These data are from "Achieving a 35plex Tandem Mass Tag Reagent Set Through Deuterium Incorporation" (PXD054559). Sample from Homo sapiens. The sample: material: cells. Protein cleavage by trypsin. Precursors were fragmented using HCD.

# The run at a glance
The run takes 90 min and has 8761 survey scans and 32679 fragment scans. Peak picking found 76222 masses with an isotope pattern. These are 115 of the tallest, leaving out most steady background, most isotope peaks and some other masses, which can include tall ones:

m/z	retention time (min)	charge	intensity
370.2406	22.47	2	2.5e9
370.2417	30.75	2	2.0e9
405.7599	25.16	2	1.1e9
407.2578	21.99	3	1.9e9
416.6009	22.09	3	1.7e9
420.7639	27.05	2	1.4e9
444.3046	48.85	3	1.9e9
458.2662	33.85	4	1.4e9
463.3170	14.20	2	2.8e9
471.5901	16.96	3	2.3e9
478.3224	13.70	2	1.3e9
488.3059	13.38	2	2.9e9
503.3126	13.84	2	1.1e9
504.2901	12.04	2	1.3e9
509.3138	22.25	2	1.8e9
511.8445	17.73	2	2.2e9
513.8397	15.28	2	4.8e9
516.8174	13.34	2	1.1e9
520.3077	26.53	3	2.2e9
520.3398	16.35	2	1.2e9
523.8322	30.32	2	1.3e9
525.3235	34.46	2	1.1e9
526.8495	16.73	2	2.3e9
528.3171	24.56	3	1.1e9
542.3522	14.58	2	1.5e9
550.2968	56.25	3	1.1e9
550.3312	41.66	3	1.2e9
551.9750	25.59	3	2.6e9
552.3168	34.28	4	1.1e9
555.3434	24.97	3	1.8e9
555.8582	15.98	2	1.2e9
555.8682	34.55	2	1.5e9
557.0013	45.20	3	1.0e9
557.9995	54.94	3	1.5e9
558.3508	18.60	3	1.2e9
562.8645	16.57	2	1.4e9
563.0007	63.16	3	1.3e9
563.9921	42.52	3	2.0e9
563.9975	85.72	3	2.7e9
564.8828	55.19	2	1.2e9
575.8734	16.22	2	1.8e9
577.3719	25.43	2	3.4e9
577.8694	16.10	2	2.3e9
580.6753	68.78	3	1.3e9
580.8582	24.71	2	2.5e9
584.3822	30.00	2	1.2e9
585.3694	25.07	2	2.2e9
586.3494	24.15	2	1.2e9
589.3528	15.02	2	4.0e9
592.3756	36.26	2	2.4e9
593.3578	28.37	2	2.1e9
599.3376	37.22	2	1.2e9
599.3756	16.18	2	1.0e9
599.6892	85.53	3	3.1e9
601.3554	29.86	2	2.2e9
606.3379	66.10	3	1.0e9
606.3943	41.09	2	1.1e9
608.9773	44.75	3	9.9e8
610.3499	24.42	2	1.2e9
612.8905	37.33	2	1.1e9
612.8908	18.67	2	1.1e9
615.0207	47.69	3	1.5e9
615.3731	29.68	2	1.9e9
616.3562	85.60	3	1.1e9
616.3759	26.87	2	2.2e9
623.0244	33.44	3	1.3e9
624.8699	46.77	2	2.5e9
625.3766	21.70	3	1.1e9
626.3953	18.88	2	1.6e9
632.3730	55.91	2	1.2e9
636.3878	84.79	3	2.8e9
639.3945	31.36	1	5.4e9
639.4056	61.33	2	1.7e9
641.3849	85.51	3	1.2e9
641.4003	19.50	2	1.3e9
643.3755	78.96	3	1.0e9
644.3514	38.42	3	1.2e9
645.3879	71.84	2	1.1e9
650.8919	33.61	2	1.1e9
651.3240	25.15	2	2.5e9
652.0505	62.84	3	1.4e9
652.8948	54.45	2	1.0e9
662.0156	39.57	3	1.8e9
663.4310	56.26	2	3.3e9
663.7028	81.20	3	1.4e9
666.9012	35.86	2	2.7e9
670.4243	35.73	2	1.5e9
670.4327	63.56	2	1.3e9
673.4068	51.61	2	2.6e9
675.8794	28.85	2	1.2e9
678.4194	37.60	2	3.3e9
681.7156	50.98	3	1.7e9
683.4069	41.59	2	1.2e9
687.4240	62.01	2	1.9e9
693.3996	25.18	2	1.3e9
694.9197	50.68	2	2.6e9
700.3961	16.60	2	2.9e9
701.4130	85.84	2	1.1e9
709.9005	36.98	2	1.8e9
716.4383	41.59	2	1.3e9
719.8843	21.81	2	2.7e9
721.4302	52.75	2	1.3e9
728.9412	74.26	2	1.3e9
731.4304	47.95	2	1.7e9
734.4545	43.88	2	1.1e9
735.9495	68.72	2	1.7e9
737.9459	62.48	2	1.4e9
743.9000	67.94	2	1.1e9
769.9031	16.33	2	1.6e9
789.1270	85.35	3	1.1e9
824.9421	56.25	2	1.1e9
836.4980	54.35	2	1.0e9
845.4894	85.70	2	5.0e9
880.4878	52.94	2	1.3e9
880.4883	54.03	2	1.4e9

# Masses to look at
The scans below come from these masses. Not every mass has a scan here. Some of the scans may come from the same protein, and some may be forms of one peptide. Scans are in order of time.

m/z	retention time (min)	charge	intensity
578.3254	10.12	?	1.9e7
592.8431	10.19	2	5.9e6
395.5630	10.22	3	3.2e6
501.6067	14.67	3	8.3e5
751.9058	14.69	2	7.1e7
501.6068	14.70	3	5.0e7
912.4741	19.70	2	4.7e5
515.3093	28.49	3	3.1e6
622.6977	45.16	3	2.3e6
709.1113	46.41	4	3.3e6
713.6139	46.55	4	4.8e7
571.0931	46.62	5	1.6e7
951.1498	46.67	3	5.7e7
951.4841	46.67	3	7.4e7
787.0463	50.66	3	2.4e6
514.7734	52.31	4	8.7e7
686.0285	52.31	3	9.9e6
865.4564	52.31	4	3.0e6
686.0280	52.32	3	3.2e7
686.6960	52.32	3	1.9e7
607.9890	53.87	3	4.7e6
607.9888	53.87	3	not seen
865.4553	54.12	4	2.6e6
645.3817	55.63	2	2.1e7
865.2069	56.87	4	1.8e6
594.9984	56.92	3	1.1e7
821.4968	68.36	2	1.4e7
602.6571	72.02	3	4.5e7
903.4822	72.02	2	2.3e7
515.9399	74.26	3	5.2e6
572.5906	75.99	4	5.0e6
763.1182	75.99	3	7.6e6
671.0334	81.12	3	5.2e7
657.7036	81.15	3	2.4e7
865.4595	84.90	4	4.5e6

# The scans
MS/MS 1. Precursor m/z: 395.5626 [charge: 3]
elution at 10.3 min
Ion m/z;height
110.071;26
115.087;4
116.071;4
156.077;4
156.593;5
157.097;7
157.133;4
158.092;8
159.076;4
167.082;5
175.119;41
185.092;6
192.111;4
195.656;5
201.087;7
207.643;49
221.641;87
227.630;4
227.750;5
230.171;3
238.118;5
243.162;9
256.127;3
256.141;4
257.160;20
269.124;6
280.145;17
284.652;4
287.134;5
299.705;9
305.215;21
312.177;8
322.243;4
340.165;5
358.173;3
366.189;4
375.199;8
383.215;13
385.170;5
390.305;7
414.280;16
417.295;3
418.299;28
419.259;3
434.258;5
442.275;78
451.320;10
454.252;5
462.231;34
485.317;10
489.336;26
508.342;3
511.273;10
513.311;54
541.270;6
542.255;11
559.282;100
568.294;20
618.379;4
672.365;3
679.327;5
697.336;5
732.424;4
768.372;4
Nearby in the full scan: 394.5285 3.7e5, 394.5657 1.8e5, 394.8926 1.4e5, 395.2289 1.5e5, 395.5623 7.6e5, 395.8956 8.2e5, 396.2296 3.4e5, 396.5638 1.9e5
Assignment: [TMTpro]-HAIPSAER (99%)
Peak annotations: 110.07 is imm. H | 157.10 is internal PS-CO | 158.09 is y1-NH3 | 159.08 is internal SA | 167.08 is internal PS-H2O | 175.12 is y1 | 185.09 is internal PS | 201.09 is internal AE | 221.64 is b1++ | 238.12 is internal PSA-H2O | 256.13 is internal PSA | 257.16 is b2++ | 280.15 is y5++ | 287.13 is y2-NH3 | 305.22 is whole tag | 358.17 is y3-NH3 | 375.20 is y3 | 385.17 is internal PSAE | 414.28 is a1 | 442.28 is b1 | 462.23 is y4 | 485.32 is a2 | 513.31 is b2 | 541.27 is y5-H2O | 542.26 is y5-NH3 | 559.28 is y5 | 672.37 is y6

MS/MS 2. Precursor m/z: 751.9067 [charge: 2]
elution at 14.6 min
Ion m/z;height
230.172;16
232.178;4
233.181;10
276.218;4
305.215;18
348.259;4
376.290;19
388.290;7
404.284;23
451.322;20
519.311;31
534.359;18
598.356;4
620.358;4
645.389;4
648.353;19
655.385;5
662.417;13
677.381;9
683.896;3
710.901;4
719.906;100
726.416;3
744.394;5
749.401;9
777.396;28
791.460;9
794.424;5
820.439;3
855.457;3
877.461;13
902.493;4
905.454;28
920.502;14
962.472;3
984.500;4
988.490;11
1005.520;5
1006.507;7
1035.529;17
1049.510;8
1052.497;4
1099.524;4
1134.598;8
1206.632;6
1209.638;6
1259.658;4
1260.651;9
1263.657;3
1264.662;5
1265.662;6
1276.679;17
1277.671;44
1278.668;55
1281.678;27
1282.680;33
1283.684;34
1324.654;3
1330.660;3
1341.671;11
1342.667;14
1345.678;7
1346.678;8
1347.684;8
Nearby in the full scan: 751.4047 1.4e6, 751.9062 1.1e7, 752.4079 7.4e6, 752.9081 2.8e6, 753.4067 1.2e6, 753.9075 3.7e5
Assignment: [TMTpro]-VDEEQM[Oxidation]K[TMTpro] (99%)
Peak annotations: 305.22 is whole tag | 376.29 is a1 | 404.28 is b1 | 451.32 is y1 | 519.31 is b2 | 534.36 is y2-CH4SO | 598.36 is y2 | 620.36 is a3 | 648.35 is b3 | 662.42 is y3-CH4SO | 719.91 is precursor-CH4SO++ | 726.42 is y3 | 749.40 is a4 | 777.40 is b4 | 791.46 is y4-CH4SO | 855.46 is y4 | 877.46 is a5 | 905.45 is b5 | 920.50 is y5-CH4SO | 984.50 is y5 | 988.49 is b6-CH4SO | 1035.53 is y6-CH4SO | 1052.50 is b6 | 1099.52 is y6

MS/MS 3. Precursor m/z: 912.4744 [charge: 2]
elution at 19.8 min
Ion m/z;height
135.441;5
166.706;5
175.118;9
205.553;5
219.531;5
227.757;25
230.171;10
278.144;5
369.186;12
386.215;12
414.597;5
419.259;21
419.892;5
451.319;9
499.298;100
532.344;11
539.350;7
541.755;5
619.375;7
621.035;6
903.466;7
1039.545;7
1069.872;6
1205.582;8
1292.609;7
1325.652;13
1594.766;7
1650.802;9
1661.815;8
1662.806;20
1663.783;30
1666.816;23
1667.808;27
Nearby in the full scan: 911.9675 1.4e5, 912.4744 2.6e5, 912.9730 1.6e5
Assignment: [TMTpro]-NISSGSTTSADLPNR (90%)
Peak annotations: 175.12 is y1 | 369.19 is y3-NH3 | 386.22 is y3 | 419.26 is b1 | 499.30 is y4 | 532.34 is b2 | 619.38 is b3 | 903.47 is precursor-H2O++ | 1205.58 is y12 | 1292.61 is y13 | 1325.65 is b11

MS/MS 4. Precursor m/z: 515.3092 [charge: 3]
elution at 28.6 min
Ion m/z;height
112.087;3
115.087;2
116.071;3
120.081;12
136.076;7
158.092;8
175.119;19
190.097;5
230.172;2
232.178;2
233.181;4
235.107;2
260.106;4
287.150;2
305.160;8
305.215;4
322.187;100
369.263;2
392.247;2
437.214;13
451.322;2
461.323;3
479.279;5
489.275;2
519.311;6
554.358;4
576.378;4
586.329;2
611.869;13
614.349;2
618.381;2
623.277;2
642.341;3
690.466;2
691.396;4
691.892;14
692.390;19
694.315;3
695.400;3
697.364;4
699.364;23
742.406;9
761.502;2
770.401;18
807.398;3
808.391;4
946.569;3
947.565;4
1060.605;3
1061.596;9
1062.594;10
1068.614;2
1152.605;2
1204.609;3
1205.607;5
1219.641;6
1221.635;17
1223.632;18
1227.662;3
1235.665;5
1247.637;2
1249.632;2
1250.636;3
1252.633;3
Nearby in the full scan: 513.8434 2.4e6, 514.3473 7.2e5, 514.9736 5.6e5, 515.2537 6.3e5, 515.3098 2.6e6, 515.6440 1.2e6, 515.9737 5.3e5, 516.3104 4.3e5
Assignment: [TMTpro]-K[TMTpro]LAEPAER with a sodium ion in place of a proton (+21.982 Da) (unlocalised) (40%)
Peak annotations: 112.09 is imm. R-NH3 | 158.09 is y1-NH3 | 175.12 is y1 | 305.22 is whole tag | 369.26 is b1++ | 461.32 is b3++ | 611.87 is b6-H2O++ | 623.28 is y5 | 694.32 is y6 | 807.40 is y7

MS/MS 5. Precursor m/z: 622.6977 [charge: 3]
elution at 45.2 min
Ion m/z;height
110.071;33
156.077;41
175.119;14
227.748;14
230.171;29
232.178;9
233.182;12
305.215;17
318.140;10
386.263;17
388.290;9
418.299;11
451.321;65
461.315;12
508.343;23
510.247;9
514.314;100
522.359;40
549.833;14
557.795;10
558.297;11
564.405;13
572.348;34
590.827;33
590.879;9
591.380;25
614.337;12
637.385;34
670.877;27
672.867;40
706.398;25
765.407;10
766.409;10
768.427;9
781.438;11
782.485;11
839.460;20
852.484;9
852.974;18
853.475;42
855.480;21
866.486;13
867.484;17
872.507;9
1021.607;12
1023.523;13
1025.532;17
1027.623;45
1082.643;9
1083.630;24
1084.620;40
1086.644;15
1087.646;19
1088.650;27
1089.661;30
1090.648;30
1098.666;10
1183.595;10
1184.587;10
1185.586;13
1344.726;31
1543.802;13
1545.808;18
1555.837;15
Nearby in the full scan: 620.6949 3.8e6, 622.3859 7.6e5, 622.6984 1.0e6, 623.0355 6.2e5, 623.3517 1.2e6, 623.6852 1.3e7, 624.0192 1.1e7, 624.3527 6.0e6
Assignment: [TMTpro]-RQPILDAMDAK[TMTpro] (99%)
Peak annotations: 305.22 is whole tag | 451.32 is y1 | 461.32 is b1 | 514.31 is b6++ | 522.36 is y2 | 549.83 is b7++ | 572.35 is b2-NH3 | 590.83 is y8++ | 637.39 is y3 | 672.87 is b9++ | 768.43 is y4 | 782.49 is b4-NH3 | 839.46 is y5 | 1027.62 is b6 | 1098.67 is b7 | 1344.73 is b9

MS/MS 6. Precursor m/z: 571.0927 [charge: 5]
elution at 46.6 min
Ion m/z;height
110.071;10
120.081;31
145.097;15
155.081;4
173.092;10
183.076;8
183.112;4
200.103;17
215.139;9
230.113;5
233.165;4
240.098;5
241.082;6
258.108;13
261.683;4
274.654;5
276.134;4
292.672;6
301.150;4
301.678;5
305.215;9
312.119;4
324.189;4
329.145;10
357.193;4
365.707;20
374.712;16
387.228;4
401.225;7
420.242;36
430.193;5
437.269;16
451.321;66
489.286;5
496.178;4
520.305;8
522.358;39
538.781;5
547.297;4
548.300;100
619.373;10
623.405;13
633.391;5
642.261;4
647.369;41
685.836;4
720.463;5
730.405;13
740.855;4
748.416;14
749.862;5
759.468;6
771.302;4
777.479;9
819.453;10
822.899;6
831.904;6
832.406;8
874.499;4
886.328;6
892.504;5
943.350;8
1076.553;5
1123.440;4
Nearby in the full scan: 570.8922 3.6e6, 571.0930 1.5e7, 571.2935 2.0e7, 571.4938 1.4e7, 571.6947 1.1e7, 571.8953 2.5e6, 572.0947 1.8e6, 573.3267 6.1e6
Assignment: [TMTpro]-DQVTAQEIFQDNHEDGPTAK[TMTpro] (99%)
Peak annotations: 110.07 is imm. H | 120.08 is imm. F | 145.10 is internal TA-CO | 155.08 is internal GP | 173.09 is internal TA | 200.10 is internal AQ | 230.11 is internal QE-CO | 240.10 is internal QE-H2O | 258.11 is internal QE | 261.68 is y2++ | 276.13 is internal FQ | 301.15 is internal TAQ | 305.22 is whole tag | 329.15 is internal AQE | 420.24 is b1 | 430.19 is internal TAQE | 451.32 is y1 | 496.18 is internal DNHE | 520.31 is a2 | 522.36 is y2 | 548.30 is b2 | 619.37 is a3 | 623.41 is y3 | 647.37 is b3 | 685.84 is y10-NH3++ | 720.46 is y4 | 730.41 is b4-H2O | 748.42 is b4 | 749.86 is y11-NH3++ | 759.47 is y5-H2O | 777.48 is y5 | 819.45 is b5 | 822.90 is y12-H2O++ | 831.90 is y12++ | 832.41 is y12++ isotope | 874.50 is y6-H2O | 892.50 is y6 | 1076.55 is b7

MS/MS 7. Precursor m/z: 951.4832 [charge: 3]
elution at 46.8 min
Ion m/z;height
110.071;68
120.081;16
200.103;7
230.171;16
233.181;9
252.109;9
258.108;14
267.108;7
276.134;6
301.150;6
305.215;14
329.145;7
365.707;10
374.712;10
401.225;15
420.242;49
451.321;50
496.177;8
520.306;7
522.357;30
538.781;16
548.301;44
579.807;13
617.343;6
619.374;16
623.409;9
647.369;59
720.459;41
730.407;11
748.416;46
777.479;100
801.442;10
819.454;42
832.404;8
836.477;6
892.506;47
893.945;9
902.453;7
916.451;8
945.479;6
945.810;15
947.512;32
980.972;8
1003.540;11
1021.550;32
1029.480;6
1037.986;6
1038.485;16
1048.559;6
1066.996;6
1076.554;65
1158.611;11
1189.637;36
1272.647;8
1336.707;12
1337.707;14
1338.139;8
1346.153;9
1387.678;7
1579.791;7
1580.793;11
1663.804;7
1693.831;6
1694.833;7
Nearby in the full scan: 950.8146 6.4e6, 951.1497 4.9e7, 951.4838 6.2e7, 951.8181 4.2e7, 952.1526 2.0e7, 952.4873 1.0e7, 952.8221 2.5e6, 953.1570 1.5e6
Assignment: [TMTpro]-DQVTAQEIFQDNHEDGPTAK[TMTpro] picked at isotope +1 (65%) or [TMTpro]-DQVTAQEIFQ[Deamidated]DNHEDGPTAK[TMTpro] (20%) or [TMTpro]-DQVTAQEIFQDN[Deamidated]HEDGPTAK[TMTpro] (5%)
Peak annotations, taking the likeliest candidate: 110.07 is imm. H | 120.08 is imm. F | 200.10 is internal AQ | 252.11 is internal NH | 258.11 is internal QE | 267.11 is internal HE | 276.13 is internal FQ | 301.15 is internal TAQ | 305.22 is whole tag | 329.15 is internal AQE | 420.24 is b1 | 451.32 is y1 | 496.18 is internal DNHE | 520.31 is a2 | 522.36 is y2 | 548.30 is b2 | 579.81 is y8++ | 619.37 is a3 | 623.41 is y3 | 647.37 is b3 | 720.46 is y4 | 730.41 is b4-H2O | 748.42 is b4 | 777.48 is y5 | 801.44 is b5-H2O | 819.45 is b5 | 892.51 is y6 | 945.48 is precursor-NH3+++ | 945.81 is precursor-NH3+++ isotope | 947.51 is b6 | 1003.54 is y7-H2O | 1021.55 is y7 | 1029.48 is b15-NH3++ | 1037.99 is b15++ | 1038.49 is b15++ isotope | 1048.56 is a7 | 1076.55 is b7 | 1158.61 is y8 | 1189.64 is b8 | 1272.65 is y9 | 1336.71 is b9 | 1337.71 is b9 isotope | 1387.68 is y10 | 1579.79 is b11 | 1580.79 is b11 isotope | 1693.83 is b12 | 1694.83 is b12 isotope

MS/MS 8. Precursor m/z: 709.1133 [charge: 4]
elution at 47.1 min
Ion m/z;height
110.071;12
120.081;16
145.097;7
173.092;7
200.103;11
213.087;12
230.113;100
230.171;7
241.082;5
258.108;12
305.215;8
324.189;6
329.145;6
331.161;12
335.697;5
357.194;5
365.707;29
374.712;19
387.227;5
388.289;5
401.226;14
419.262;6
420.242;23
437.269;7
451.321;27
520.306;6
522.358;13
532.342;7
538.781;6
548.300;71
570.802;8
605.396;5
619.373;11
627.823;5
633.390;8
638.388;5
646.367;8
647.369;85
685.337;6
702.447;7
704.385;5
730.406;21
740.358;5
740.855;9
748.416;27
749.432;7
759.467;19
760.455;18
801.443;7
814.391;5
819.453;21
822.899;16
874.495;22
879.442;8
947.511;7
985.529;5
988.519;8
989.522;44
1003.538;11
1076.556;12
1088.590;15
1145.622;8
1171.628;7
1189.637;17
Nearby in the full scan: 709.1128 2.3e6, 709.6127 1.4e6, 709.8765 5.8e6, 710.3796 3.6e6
Against scan 6, the neutral mass is about 18.00 Da lighter. Shared peaks include that scan's b1, b2, b3, b4, b5, b7, y1 and y2. Moved by the same mass, divided by the ion's charge: that scan's y3 to 605.40, y4 to 702.45, y5 to 759.47, y6 to 874.50, y12++ to 822.90.
Assignment: [TMTpro]-DQVTAQEIFQDNHEDGPT[Dehydrated]AK[TMTpro] (90%)
Peak annotations: 110.07 is imm. H | 120.08 is imm. F | 145.10 is internal TA-CO | 173.09 is internal TA | 200.10 is internal AQ | 230.11 is internal QE-CO | 258.11 is internal QE | 305.22 is whole tag | 329.15 is internal AQE | 420.24 is b1 | 451.32 is y1 | 520.31 is a2 | 522.36 is y2 | 548.30 is b2 | 570.80 is y8++ | 605.40 is y3 | 619.37 is a3 | 627.82 is y9++ | 647.37 is b3 | 685.34 is y10++ | 702.45 is y4 | 730.41 is b4-H2O | 740.36 is y11-H2O++ | 740.86 is y11-NH3++ | 748.42 is b4 | 759.47 is y5 | 801.44 is b5-H2O | 814.39 is y12-NH3++ | 819.45 is b5 | 822.90 is y12++ | 874.50 is y6 | 879.44 is y13++ | 947.51 is b6 | 985.53 is y7-H2O | 1003.54 is y7 | 1076.56 is b7 | 1171.63 is b8-H2O | 1189.64 is b8

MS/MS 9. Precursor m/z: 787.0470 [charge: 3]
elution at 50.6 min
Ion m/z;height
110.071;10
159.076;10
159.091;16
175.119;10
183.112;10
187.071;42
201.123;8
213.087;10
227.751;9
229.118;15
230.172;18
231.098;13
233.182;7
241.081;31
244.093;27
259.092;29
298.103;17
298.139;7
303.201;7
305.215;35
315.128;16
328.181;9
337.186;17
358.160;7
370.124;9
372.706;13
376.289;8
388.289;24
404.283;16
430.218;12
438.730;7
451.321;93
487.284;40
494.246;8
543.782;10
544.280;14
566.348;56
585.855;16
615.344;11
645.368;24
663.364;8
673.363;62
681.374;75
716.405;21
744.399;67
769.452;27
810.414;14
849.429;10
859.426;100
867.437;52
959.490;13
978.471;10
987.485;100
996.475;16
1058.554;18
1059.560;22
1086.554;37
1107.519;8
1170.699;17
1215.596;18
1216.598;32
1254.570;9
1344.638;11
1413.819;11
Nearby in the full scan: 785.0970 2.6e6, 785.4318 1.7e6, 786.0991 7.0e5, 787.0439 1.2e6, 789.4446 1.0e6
Assignment: no peptide assigned

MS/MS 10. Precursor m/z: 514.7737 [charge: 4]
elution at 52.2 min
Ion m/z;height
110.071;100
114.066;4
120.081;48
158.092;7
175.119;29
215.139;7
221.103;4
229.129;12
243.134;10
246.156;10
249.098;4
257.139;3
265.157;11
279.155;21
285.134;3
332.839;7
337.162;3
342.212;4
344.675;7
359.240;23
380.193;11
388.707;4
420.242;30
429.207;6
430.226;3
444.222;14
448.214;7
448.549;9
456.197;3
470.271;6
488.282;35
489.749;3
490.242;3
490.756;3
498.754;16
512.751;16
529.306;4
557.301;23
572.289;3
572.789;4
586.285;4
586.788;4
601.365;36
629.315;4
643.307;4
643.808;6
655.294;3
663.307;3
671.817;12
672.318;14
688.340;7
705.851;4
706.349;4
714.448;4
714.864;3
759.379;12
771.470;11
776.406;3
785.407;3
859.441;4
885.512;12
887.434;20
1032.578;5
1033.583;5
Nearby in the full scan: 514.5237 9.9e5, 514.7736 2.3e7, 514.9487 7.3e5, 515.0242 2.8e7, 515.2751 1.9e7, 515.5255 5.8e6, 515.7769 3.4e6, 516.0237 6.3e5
Assignment: [TMTpro]-DHMAQHFNGLLEIAR (99%)
Peak annotations: 110.07 is imm. H | 120.08 is imm. F | 158.09 is y1-NH3 | 175.12 is y1 | 215.14 is internal LE-CO | 229.13 is y2-NH3 | 243.13 is internal LE | 246.16 is y2 | 257.14 is internal HF-CO | 279.16 is b2++ | 285.13 is internal HF | 337.16 is internal AQH | 342.21 is y3-NH3 | 344.68 is b3++ | 359.24 is y3 | 380.19 is b4++ | 420.24 is b1 | 429.21 is b8+++ | 444.22 is b5++ | 448.21 is b9+++ | 448.55 is b9+++ isotope | 456.20 is internal HFNG | 470.27 is y4-H2O | 488.28 is y4 | 512.75 is b6++ | 529.31 is a2 | 557.30 is b2 | 586.29 is b7++ | 586.79 is b7++ isotope | 601.37 is y5 | 643.31 is b8++ | 643.81 is b8++ isotope | 663.31 is b9-NH3++ | 671.82 is b9++ | 672.32 is b9++ isotope | 688.34 is b3 | 714.45 is y6 | 759.38 is b4 | 771.47 is y7 | 859.44 is a5 | 885.51 is y8 | 887.43 is b5 | 1032.58 is y9 | 1033.58 is y9 isotope

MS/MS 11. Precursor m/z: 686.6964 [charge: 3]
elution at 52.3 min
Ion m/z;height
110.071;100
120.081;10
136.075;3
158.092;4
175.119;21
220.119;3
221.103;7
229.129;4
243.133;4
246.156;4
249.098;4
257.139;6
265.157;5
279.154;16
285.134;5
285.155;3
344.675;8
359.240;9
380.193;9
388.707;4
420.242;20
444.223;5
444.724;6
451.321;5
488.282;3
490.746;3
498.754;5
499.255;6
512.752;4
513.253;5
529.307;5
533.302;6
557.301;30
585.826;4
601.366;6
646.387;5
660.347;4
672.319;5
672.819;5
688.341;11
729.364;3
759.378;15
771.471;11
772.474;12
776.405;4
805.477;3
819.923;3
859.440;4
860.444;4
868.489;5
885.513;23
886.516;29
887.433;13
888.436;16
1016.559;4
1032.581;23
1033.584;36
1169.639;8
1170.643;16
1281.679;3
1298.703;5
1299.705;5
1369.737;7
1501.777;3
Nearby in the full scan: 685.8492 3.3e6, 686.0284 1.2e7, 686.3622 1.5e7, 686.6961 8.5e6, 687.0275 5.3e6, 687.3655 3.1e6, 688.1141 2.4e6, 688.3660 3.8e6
Assignment: [TMTpro]-DHMAQHFNGLLEIAR picked at isotope +2 (99%)
Peak annotations: 110.07 is imm. H | 120.08 is imm. F | 158.09 is y1-NH3 | 175.12 is y1 | 229.13 is y2-NH3 | 243.13 is internal LE | 246.16 is y2 | 257.14 is internal HF-CO | 279.15 is b2++ | 285.13 is internal HF | 285.16 is internal NGL | 344.68 is b3++ | 359.24 is y3 | 380.19 is b4++ | 420.24 is b1 | 444.22 is b5++ | 444.72 is b5++ isotope | 488.28 is y4 | 512.75 is b6++ | 513.25 is b6++ isotope | 529.31 is a2 | 557.30 is b2 | 601.37 is y5 | 660.35 is a3 | 688.34 is b3 | 759.38 is b4 | 771.47 is y7 | 772.47 is y7 isotope | 859.44 is a5 | 860.44 is a5 isotope | 868.49 is y8-NH3 | 885.51 is y8 | 886.52 is y8 isotope | 887.43 is b5 | 888.44 is b5 isotope | 1032.58 is y9 | 1033.58 is y9 isotope | 1169.64 is y10 | 1170.64 is y10 isotope

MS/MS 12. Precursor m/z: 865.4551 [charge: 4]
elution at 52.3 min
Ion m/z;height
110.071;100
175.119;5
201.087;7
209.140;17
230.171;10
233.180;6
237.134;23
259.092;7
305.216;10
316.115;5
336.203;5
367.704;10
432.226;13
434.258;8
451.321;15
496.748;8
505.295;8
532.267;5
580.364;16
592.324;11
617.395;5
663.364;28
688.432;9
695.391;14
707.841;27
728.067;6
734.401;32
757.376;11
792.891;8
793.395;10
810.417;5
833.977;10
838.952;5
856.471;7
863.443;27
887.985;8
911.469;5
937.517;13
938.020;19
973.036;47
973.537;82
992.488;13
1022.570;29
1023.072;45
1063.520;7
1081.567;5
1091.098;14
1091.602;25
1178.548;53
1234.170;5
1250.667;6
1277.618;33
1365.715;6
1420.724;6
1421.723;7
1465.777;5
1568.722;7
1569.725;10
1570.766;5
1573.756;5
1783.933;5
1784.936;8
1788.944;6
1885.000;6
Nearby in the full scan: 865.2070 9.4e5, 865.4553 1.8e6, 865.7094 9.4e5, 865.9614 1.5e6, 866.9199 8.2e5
Assignment: [TMTpro]-EASAAEEADVHVAVVVRPGNAGLTDDEK[TMTpro] picked at isotope +1 (85%)
Peak annotations: 110.07 is imm. H | 201.09 is internal AE | 209.14 is internal VH-CO | 237.13 is internal VH | 259.09 is internal EE | 305.22 is whole tag | 316.12 is internal EAD | 336.20 is internal VHV | 434.26 is b1 | 451.32 is y1 | 505.30 is b2 | 580.36 is y2 | 592.32 is b3 | 663.36 is b4 | 695.39 is y3 | 707.84 is b11++ | 734.40 is b5 | 757.38 is b12++ | 792.89 is b13++ | 793.40 is y4-NH3 | 810.42 is y4 | 863.44 is b6 | 887.99 is y14++ | 911.47 is y5 | 937.52 is y15++ | 938.02 is y15++ isotope | 973.04 is y16++ | 973.54 is y16++ isotope | 992.49 is b7 | 1022.57 is y17++ | 1023.07 is y17++ isotope | 1063.52 is b8 | 1081.57 is y7 | 1091.10 is y18++ | 1091.60 is y18++ isotope | 1178.55 is b9 | 1277.62 is b10 | 1420.72 is y11 | 1421.72 is y11 isotope

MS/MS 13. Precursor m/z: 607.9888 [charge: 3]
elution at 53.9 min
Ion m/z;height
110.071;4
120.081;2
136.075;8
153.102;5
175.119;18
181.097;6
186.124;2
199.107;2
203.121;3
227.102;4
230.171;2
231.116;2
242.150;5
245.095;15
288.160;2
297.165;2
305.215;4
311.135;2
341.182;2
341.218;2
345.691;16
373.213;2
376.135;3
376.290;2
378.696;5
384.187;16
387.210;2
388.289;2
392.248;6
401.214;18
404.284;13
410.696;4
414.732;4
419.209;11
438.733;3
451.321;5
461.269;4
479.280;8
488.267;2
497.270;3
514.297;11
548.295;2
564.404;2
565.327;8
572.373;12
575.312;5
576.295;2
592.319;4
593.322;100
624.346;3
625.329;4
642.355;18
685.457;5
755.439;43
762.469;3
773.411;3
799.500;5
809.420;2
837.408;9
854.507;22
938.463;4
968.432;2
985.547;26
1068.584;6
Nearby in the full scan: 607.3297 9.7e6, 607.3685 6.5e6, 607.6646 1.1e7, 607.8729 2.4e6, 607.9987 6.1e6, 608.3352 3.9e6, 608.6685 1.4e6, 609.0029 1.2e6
Assignment: [TMTpro]-SSNPM[Oxidation]MVLQLPER (99%)
Peak annotations: 175.12 is y1 | 199.11 is internal PE-CO | 203.12 is internal MV-CO | 227.10 is internal PE | 231.12 is internal MV | 242.15 is internal LQ | 245.10 is internal PM[Oxidation] | 305.22 is whole tag | 341.22 is internal VLQ | 376.14 is internal PM[Oxidation]M | 384.19 is y3-NH3 | 392.25 is b1 | 401.21 is y3 | 461.27 is b2-H2O | 479.28 is b2 | 497.27 is y4-NH3 | 514.30 is y4 | 565.33 is a3 | 575.31 is b3-H2O | 576.30 is b3-NH3 | 593.32 is b3 | 624.35 is y5-H2O | 625.33 is y5-NH3 | 642.36 is y5 | 755.44 is y6 | 773.41 is b5-CH4SO | 837.41 is b5 | 854.51 is y7 | 985.55 is y8 | 1068.58 is y9-CH4SO

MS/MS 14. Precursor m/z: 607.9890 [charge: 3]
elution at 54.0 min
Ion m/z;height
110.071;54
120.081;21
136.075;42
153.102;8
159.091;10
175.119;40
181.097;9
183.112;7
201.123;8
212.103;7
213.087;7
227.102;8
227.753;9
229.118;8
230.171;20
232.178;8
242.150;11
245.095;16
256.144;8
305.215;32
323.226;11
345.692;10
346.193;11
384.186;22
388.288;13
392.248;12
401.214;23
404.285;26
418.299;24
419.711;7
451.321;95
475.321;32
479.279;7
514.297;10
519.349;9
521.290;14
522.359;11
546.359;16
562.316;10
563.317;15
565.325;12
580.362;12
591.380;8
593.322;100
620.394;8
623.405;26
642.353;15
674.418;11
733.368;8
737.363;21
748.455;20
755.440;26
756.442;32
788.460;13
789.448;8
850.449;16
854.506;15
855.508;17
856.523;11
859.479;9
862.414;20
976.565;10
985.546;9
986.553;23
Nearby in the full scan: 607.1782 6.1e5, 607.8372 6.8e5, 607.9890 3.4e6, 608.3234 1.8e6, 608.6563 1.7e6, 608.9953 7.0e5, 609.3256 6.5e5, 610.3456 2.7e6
The same precursor as scan 13 and at about the same time. The peaks in common include scan 13's b3, y1, y3, y4, y5, y6, y7 and y8.
Assignment: [TMTpro]-SSNPM[Oxidation]MVLQLPER (90%) or [TMTpro]-SSNPMM[Oxidation]VLQLPER (5%)
The site of the modification is ambiguous.
Peak annotations, taking the likeliest candidate: 175.12 is y1 | 305.22 is whole tag | 384.19 is y3-NH3 | 392.25 is b1 | 401.21 is y3 | 479.28 is b2 | 514.30 is y4 | 565.33 is a3 | 593.32 is b3 | 642.35 is y5 | 755.44 is y6 | 854.51 is y7 | 985.55 is y8

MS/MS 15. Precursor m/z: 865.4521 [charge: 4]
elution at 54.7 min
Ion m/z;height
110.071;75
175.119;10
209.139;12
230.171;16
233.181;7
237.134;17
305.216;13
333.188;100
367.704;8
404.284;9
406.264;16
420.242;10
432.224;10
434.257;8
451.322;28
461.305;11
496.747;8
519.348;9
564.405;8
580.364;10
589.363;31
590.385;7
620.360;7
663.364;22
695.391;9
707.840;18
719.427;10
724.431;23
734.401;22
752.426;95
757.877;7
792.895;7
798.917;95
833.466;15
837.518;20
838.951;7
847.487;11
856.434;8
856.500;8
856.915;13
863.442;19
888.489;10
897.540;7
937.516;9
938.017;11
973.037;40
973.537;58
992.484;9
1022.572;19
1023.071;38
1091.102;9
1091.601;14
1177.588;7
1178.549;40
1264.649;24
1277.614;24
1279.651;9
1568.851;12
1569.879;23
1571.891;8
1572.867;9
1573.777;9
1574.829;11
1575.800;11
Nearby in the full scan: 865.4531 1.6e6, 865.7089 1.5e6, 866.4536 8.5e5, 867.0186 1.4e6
Assignment: [TMTpro]-EASAAEEADVHVAVVVRPGN[Deamidated]AGLTDDEK[TMTpro] (85%)
Peak annotations: 110.07 is imm. H | 305.22 is whole tag | 406.26 is a1 | 434.26 is b1 | 451.32 is y1 | 580.36 is y2 | 663.36 is b4 | 695.39 is y3 | 707.84 is b11++ | 734.40 is b5 | 792.90 is b13++ | 838.95 is y13++ | 863.44 is b6 | 888.49 is y14++ | 938.02 is y15++ | 973.54 is y16++ | 992.48 is b7 | 1023.07 is y17++ | 1091.60 is y18++ | 1178.55 is b9 | 1277.61 is b10

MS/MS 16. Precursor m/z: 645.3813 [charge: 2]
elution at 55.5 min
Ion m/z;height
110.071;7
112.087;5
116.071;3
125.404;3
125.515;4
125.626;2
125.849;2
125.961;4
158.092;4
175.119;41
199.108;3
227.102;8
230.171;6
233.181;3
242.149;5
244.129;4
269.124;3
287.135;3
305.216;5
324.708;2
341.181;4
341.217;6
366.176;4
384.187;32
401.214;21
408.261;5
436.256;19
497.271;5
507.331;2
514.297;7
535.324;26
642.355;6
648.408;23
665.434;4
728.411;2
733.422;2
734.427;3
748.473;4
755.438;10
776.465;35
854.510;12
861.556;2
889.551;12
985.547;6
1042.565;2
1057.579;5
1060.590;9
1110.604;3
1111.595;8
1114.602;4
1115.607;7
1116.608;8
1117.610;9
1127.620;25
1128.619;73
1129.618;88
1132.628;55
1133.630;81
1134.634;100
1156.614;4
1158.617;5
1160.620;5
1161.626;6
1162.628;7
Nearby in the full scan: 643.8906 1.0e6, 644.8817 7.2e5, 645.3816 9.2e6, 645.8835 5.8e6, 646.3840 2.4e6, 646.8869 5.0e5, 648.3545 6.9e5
Compared with scan 13, the neutral mass is about 532.20 Da lighter. Shared peaks include that scan's y1, y3, y4, y5, y6 and y7.
Assignment: [TMTpro]-MVLQLPER (99%)
Peak annotations: 112.09 is imm. R-NH3 | 158.09 is y1-NH3 | 175.12 is y1 | 287.14 is y2-NH3 | 305.22 is whole tag | 341.22 is internal VLQ | 384.19 is y3-NH3 | 401.21 is y3 | 408.26 is a1 | 436.26 is b1 | 497.27 is y4-NH3 | 507.33 is a2 | 514.30 is y4 | 535.32 is b2 | 642.36 is y5 | 648.41 is b3 | 748.47 is a4 | 755.44 is y6 | 776.47 is b4 | 854.51 is y7 | 861.56 is a5 | 889.55 is b5

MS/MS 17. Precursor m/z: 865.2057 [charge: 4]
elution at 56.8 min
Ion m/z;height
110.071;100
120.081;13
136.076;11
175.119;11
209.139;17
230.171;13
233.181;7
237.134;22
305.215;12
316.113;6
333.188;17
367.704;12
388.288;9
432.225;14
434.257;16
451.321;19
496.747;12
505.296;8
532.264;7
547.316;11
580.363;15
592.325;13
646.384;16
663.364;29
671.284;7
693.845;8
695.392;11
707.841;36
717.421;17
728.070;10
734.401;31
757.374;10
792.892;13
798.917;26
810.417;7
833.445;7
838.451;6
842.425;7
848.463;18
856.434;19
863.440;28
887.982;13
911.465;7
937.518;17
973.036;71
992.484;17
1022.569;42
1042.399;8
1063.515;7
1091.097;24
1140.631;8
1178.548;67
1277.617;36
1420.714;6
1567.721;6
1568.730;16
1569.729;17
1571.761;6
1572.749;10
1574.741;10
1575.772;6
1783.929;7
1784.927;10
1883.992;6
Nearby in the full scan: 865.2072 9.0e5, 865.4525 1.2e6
Compared with scan 15, the neutral mass is about 0.99 Da lighter. Shared peaks include that scan's b7, b9, b10, b11++, b13++, y1, y2 and y3. Moved by the same mass, divided by the ion's charge: that scan's y13++ to 838.45, y14++ to 887.98, y15++ to 937.52, y16++ to 973.04, y17++ to 1022.57.
Assignment: [TMTpro]-EASAAEEADVHVAVVVRPGNAGLTDDEK[TMTpro] (99%)
Peak annotations: 110.07 is imm. H | 209.14 is internal VH-CO | 237.13 is internal VH | 305.22 is whole tag | 316.11 is internal EAD | 434.26 is b1 | 451.32 is y1 | 505.30 is b2 | 580.36 is y2 | 592.33 is b3 | 663.36 is b4 | 695.39 is y3 | 707.84 is b11++ | 734.40 is b5 | 757.37 is b12++ | 792.89 is b13++ | 810.42 is y4 | 838.45 is y13++ | 842.43 is b14++ | 863.44 is b6 | 887.98 is y14++ | 911.47 is y5 | 937.52 is y15++ | 973.04 is y16++ | 992.48 is b7 | 1022.57 is y17++ | 1063.52 is b8 | 1091.10 is y18++ | 1140.63 is y19++ | 1178.55 is b9 | 1277.62 is b10 | 1420.71 is y11

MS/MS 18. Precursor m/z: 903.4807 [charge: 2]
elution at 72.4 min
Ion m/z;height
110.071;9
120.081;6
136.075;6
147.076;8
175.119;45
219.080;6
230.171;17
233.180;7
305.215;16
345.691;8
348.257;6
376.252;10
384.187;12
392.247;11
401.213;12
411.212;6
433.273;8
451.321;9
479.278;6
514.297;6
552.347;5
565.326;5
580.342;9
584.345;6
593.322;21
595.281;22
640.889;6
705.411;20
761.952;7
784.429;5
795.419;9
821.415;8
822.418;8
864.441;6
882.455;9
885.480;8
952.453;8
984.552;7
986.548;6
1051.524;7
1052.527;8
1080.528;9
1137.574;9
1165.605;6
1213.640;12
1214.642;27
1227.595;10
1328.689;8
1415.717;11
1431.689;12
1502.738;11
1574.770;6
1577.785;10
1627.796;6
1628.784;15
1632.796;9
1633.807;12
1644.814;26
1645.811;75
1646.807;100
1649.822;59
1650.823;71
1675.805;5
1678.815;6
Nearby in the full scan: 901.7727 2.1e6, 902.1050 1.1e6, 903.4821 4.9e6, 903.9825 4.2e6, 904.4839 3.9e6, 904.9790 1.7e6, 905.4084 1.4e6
Relative to scan 13, this peptide measures about 16.00 Da lighter. The peaks in common include that scan's b1, b2, b3, y1, y3 and y4. Moved by the same mass: that scan's b5 to 821.42.
Assignment: [TMTpro]-SSNPMMVLQLPER (99%)
Peak annotations: 175.12 is y1 | 305.22 is whole tag | 384.19 is y3-NH3 | 392.25 is b1 | 401.21 is y3 | 479.28 is b2 | 514.30 is y4 | 565.33 is a3 | 593.32 is b3 | 821.42 is b5 | 822.42 is b5 isotope | 952.45 is b6 | 1051.52 is b7 | 1052.53 is b7 isotope | 1213.64 is y10
Probable second peptide in the scan: [TMTpro]-AGFFGTVVEYGAER, 2+, precursor 903.97. Ions: 433.27 is b2 | 580.34 is b3 | 595.28 is y5 | 784.43 is b5 | 885.48 is b6 | 984.55 is b7 | 1080.53 is y10 | 1227.60 is y11 | 1431.69 is y13

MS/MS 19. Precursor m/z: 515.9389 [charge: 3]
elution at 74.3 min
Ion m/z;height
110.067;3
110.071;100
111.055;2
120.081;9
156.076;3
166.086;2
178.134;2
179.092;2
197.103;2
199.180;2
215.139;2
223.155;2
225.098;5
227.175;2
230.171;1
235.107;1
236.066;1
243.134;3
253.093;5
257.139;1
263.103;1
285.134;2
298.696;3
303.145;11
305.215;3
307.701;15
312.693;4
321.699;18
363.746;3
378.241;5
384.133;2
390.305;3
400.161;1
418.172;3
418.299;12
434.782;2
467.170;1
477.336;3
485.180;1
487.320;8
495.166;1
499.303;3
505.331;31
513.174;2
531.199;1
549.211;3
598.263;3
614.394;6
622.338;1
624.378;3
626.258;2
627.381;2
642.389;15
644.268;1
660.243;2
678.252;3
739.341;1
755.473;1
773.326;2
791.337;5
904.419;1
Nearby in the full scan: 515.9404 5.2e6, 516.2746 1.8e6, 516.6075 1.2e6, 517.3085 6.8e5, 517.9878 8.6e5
Assignment: [TMTpro]-LSHILEMDHF (99%)
Peak annotations: 110.07 is imm. H | 120.08 is imm. F | 166.09 is y1 | 197.10 is internal SH-CO | 199.18 is internal IL-CO | 215.14 is internal LE-CO | 225.10 is internal SH | 227.18 is internal IL | 243.13 is internal LE | 253.09 is internal DH | 285.13 is y2-H2O | 303.15 is y2 | 305.22 is whole tag | 312.69 is b3-H2O++ | 321.70 is b3++ | 378.24 is b4++ | 384.13 is internal MDH | 390.31 is a1 | 400.16 is y3-H2O | 418.17 is y3 | 418.30 is b1 | 434.78 is b5++ | 477.34 is a2 | 487.32 is b2-H2O | 499.30 is b6++ | 505.33 is b2 | 513.17 is internal EMDH | 531.20 is y4-H2O | 549.21 is y4 | 614.39 is a3 | 622.34 is b8++ | 624.38 is b3-H2O | 642.39 is b3 | 660.24 is y5-H2O | 678.25 is y5 | 755.47 is b4 | 773.33 is y6-H2O | 791.34 is y6 | 904.42 is y7

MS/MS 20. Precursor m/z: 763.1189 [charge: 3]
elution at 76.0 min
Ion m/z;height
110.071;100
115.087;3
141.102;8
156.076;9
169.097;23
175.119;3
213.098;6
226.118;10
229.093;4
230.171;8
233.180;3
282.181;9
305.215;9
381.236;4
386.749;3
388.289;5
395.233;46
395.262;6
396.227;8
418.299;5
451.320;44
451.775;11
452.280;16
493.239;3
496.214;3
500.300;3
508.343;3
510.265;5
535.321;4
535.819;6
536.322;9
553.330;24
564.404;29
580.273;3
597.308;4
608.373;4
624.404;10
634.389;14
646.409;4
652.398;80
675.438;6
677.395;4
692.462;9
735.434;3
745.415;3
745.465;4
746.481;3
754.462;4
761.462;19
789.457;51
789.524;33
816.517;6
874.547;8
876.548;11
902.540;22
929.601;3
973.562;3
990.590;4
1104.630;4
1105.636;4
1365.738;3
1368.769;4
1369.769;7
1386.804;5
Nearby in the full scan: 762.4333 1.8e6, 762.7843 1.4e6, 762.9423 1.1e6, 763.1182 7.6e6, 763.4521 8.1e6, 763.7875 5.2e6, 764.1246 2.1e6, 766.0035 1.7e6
Assignment: [TMTpro]-FTVHIPALNNSPQLK[TMTpro] (99%)
Peak annotations: 110.07 is imm. H | 141.10 is internal PA-CO | 169.10 is internal PA | 226.12 is internal PQ | 229.09 is internal NN | 282.18 is internal IPA | 305.22 is whole tag | 386.75 is y4-NH3++ | 395.23 is b4++ | 395.26 is y4++ | 396.23 is internal PALN | 451.32 is y1 | 451.78 is b5++ | 452.28 is b1 | 500.30 is b6++ | 510.27 is internal PALNN | 535.32 is b2-H2O | 535.82 is b7++ | 553.33 is b2 | 564.40 is y2 | 624.40 is a3 | 634.39 is b3-H2O | 652.40 is b3 | 675.44 is y3-NH3 | 692.46 is y3 | 761.46 is a4 | 789.46 is b4 | 874.55 is a5 | 876.55 is y5 | 902.54 is b5 | 973.56 is y6-NH3 | 990.59 is y6 | 1104.63 is y7 | 1105.64 is y7 isotope | 1368.77 is y10-NH3 | 1369.77 is y10-NH3 isotope

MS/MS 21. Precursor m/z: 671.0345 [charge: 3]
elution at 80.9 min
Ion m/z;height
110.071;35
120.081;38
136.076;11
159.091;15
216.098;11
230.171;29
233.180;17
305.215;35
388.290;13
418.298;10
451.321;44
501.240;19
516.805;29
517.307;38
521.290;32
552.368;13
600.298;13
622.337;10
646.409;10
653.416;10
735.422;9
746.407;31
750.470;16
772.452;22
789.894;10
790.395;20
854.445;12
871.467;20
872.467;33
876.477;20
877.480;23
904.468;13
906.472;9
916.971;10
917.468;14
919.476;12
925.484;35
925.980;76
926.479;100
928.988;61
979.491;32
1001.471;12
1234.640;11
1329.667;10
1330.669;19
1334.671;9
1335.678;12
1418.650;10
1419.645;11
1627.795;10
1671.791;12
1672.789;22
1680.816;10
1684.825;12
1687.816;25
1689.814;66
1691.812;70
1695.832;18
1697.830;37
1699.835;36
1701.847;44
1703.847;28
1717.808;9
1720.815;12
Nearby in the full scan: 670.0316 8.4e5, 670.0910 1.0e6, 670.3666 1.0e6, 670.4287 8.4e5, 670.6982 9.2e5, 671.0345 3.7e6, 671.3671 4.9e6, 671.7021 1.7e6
Assignment: [TMTpro]-TDTLEDLFPTTK[TMTpro] with a sodium ion in place of a proton (+21.982 Da); the site is not settled (40%)
Peak annotations: 120.08 is imm. F | 305.22 is whole tag | 451.32 is y1 | 521.29 is b2 | 552.37 is y2 | 622.34 is b3 | 653.42 is y3 | 735.42 is b4 | 750.47 is y4 | 1001.47 is b6

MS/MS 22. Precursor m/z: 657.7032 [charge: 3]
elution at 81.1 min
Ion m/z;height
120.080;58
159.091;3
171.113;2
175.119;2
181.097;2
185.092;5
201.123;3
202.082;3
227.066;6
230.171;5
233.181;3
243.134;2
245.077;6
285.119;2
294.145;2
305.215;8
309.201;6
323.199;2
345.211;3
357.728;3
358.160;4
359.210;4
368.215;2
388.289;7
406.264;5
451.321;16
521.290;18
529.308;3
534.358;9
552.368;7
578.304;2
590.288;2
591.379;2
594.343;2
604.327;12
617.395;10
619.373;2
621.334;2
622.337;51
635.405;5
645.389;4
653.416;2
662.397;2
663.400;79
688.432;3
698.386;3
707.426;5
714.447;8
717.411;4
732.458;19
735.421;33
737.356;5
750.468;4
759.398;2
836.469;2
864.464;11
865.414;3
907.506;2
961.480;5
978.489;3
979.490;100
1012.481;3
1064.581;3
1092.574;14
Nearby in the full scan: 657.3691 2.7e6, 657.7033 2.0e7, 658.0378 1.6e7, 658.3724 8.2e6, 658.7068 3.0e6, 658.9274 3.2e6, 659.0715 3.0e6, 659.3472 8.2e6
Assignment: unknown

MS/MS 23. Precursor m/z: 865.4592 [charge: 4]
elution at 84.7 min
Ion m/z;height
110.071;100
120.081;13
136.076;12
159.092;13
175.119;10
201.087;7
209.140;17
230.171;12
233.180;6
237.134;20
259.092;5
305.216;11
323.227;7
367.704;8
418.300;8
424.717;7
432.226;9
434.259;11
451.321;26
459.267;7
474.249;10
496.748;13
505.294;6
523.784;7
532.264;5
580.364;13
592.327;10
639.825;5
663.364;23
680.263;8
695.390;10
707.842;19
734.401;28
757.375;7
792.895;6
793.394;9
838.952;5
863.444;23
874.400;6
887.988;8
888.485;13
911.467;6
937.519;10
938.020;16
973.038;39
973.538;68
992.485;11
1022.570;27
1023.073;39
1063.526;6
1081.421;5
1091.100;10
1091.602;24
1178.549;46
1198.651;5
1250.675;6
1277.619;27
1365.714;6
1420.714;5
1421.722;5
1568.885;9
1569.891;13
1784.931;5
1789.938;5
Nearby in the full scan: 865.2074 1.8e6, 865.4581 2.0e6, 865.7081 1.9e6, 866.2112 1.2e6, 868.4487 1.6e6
Assignment: [TMTpro]-EASAAEEADVHVAVVVRPGNAGLTDDEK[TMTpro] picked at isotope +1 (90%)
Peak annotations: 110.07 is imm. H | 201.09 is internal AE | 209.14 is internal VH-CO | 237.13 is internal VH | 259.09 is internal EE | 305.22 is whole tag | 434.26 is b1 | 451.32 is y1 | 505.29 is b2 | 580.36 is y2 | 592.33 is b3 | 663.36 is b4 | 695.39 is y3 | 707.84 is b11++ | 734.40 is b5 | 757.38 is b12++ | 792.90 is b13++ | 793.39 is y4-NH3 | 863.44 is b6 | 887.99 is y14++ | 888.49 is y14++ isotope | 911.47 is y5 | 937.52 is y15++ | 938.02 is y15++ isotope | 973.04 is y16++ | 973.54 is y16++ isotope | 992.49 is b7 | 1022.57 is y17++ | 1023.07 is y17++ isotope | 1063.53 is b8 | 1091.10 is y18++ | 1091.60 is y18++ isotope | 1178.55 is b9 | 1277.62 is b10 | 1420.71 is y11 | 1421.72 is y11 isotope

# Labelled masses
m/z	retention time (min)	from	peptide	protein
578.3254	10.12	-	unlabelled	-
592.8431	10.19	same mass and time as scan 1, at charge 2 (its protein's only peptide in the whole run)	[TMTpro]-HAIPSAER	LARP4B (rests on one peptide)
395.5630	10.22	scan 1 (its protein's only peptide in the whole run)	[TMTpro]-HAIPSAER	LARP4B (rests on one peptide)
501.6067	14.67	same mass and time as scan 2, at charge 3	[TMTpro]-VDEEQM[Oxidation]K[TMTpro]	XRCC5
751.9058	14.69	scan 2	[TMTpro]-VDEEQM[Oxidation]K[TMTpro]	XRCC5
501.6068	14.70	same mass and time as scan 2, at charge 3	[TMTpro]-VDEEQM[Oxidation]K[TMTpro]	XRCC5
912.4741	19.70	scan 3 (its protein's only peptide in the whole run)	[TMTpro]-NISSGSTTSADLPNR	SPICE1 (rests on one peptide)
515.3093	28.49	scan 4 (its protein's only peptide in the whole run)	[TMTpro]-K[TMTpro]LAEPAER + a sodium ion in place of a proton (+21.982 Da) (site open) (only a guess)	LARP4B, if the peptide is right (rests on one peptide)
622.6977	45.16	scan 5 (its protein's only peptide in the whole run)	[TMTpro]-RQPILDAMDAK[TMTpro]	STK3 (rests on one peptide)
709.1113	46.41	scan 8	[TMTpro]-DQVTAQEIFQDNHEDGPT[Dehydrated]AK[TMTpro]	XRCC5
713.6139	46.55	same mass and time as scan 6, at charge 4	[TMTpro]-DQVTAQEIFQDNHEDGPTAK[TMTpro]	XRCC5
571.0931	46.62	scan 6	[TMTpro]-DQVTAQEIFQDNHEDGPTAK[TMTpro]	XRCC5
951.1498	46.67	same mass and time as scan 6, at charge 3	[TMTpro]-DQVTAQEIFQDNHEDGPTAK[TMTpro]	XRCC5
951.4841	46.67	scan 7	[TMTpro]-DQVTAQEIFQDNHEDGPTAK[TMTpro] picked at isotope +1 (modification uncertain)	XRCC5
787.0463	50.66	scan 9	unlabelled	-
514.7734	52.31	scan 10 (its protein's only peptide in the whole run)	[TMTpro]-DHMAQHFNGLLEIAR	TNPO3 (rests on one peptide)
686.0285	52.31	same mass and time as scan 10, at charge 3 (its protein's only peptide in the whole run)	[TMTpro]-DHMAQHFNGLLEIAR	TNPO3 (rests on one peptide)
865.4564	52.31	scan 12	[TMTpro]-EASAAEEADVHVAVVVRPGNAGLTDDEK[TMTpro] picked at isotope +1	ENOPH1
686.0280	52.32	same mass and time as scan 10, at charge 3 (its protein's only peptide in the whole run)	[TMTpro]-DHMAQHFNGLLEIAR	TNPO3 (rests on one peptide)
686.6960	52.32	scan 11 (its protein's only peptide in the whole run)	[TMTpro]-DHMAQHFNGLLEIAR picked at isotope +2	TNPO3 (rests on one peptide)
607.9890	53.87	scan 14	[TMTpro]-SSNPM[Oxidation]MVLQLPER (site uncertain)	RAE1
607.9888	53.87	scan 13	[TMTpro]-SSNPM[Oxidation]MVLQLPER	RAE1
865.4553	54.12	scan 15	[TMTpro]-EASAAEEADVHVAVVVRPGN[Deamidated]AGLTDDEK[TMTpro]	ENOPH1
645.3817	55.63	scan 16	[TMTpro]-MVLQLPER	RAE1
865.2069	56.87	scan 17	[TMTpro]-EASAAEEADVHVAVVVRPGNAGLTDDEK[TMTpro]	ENOPH1
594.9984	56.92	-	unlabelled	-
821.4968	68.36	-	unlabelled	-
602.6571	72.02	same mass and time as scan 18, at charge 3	[TMTpro]-SSNPMMVLQLPER	RAE1
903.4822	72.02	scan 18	[TMTpro]-SSNPMMVLQLPER	RAE1
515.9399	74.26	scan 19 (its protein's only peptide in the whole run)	[TMTpro]-LSHILEMDHF	CBS (rests on one peptide)
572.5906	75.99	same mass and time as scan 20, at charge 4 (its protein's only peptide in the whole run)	[TMTpro]-FTVHIPALNNSPQLK[TMTpro]	SNX15 (rests on one peptide)
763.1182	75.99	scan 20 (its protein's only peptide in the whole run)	[TMTpro]-FTVHIPALNNSPQLK[TMTpro]	SNX15 (rests on one peptide)
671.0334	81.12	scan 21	[TMTpro]-TDTLEDLFPTTK[TMTpro] plus a sodium ion in place of a proton (+21.982 Da), site not determined (only a guess)	XRCC5, if the peptide is right
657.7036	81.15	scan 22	unlabelled	-
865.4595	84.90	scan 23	[TMTpro]-EASAAEEADVHVAVVVRPGNAGLTDDEK[TMTpro] picked at isotope +1	ENOPH1

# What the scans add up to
- Scans 2, 6, 7 and 8: 2 peptides of X-ray repair cross-complementing protein 5 (XRCC5, P13010). These scans cover residues 326-332 and 546-565 of its 732 residues. Scan 21 may belong here too.
- Scans 13, 14, 16 and 18: 2 peptides of mRNA export factor RAE1 (RAE1, P78406). These scans cover residues 160-172 of its 368 residues.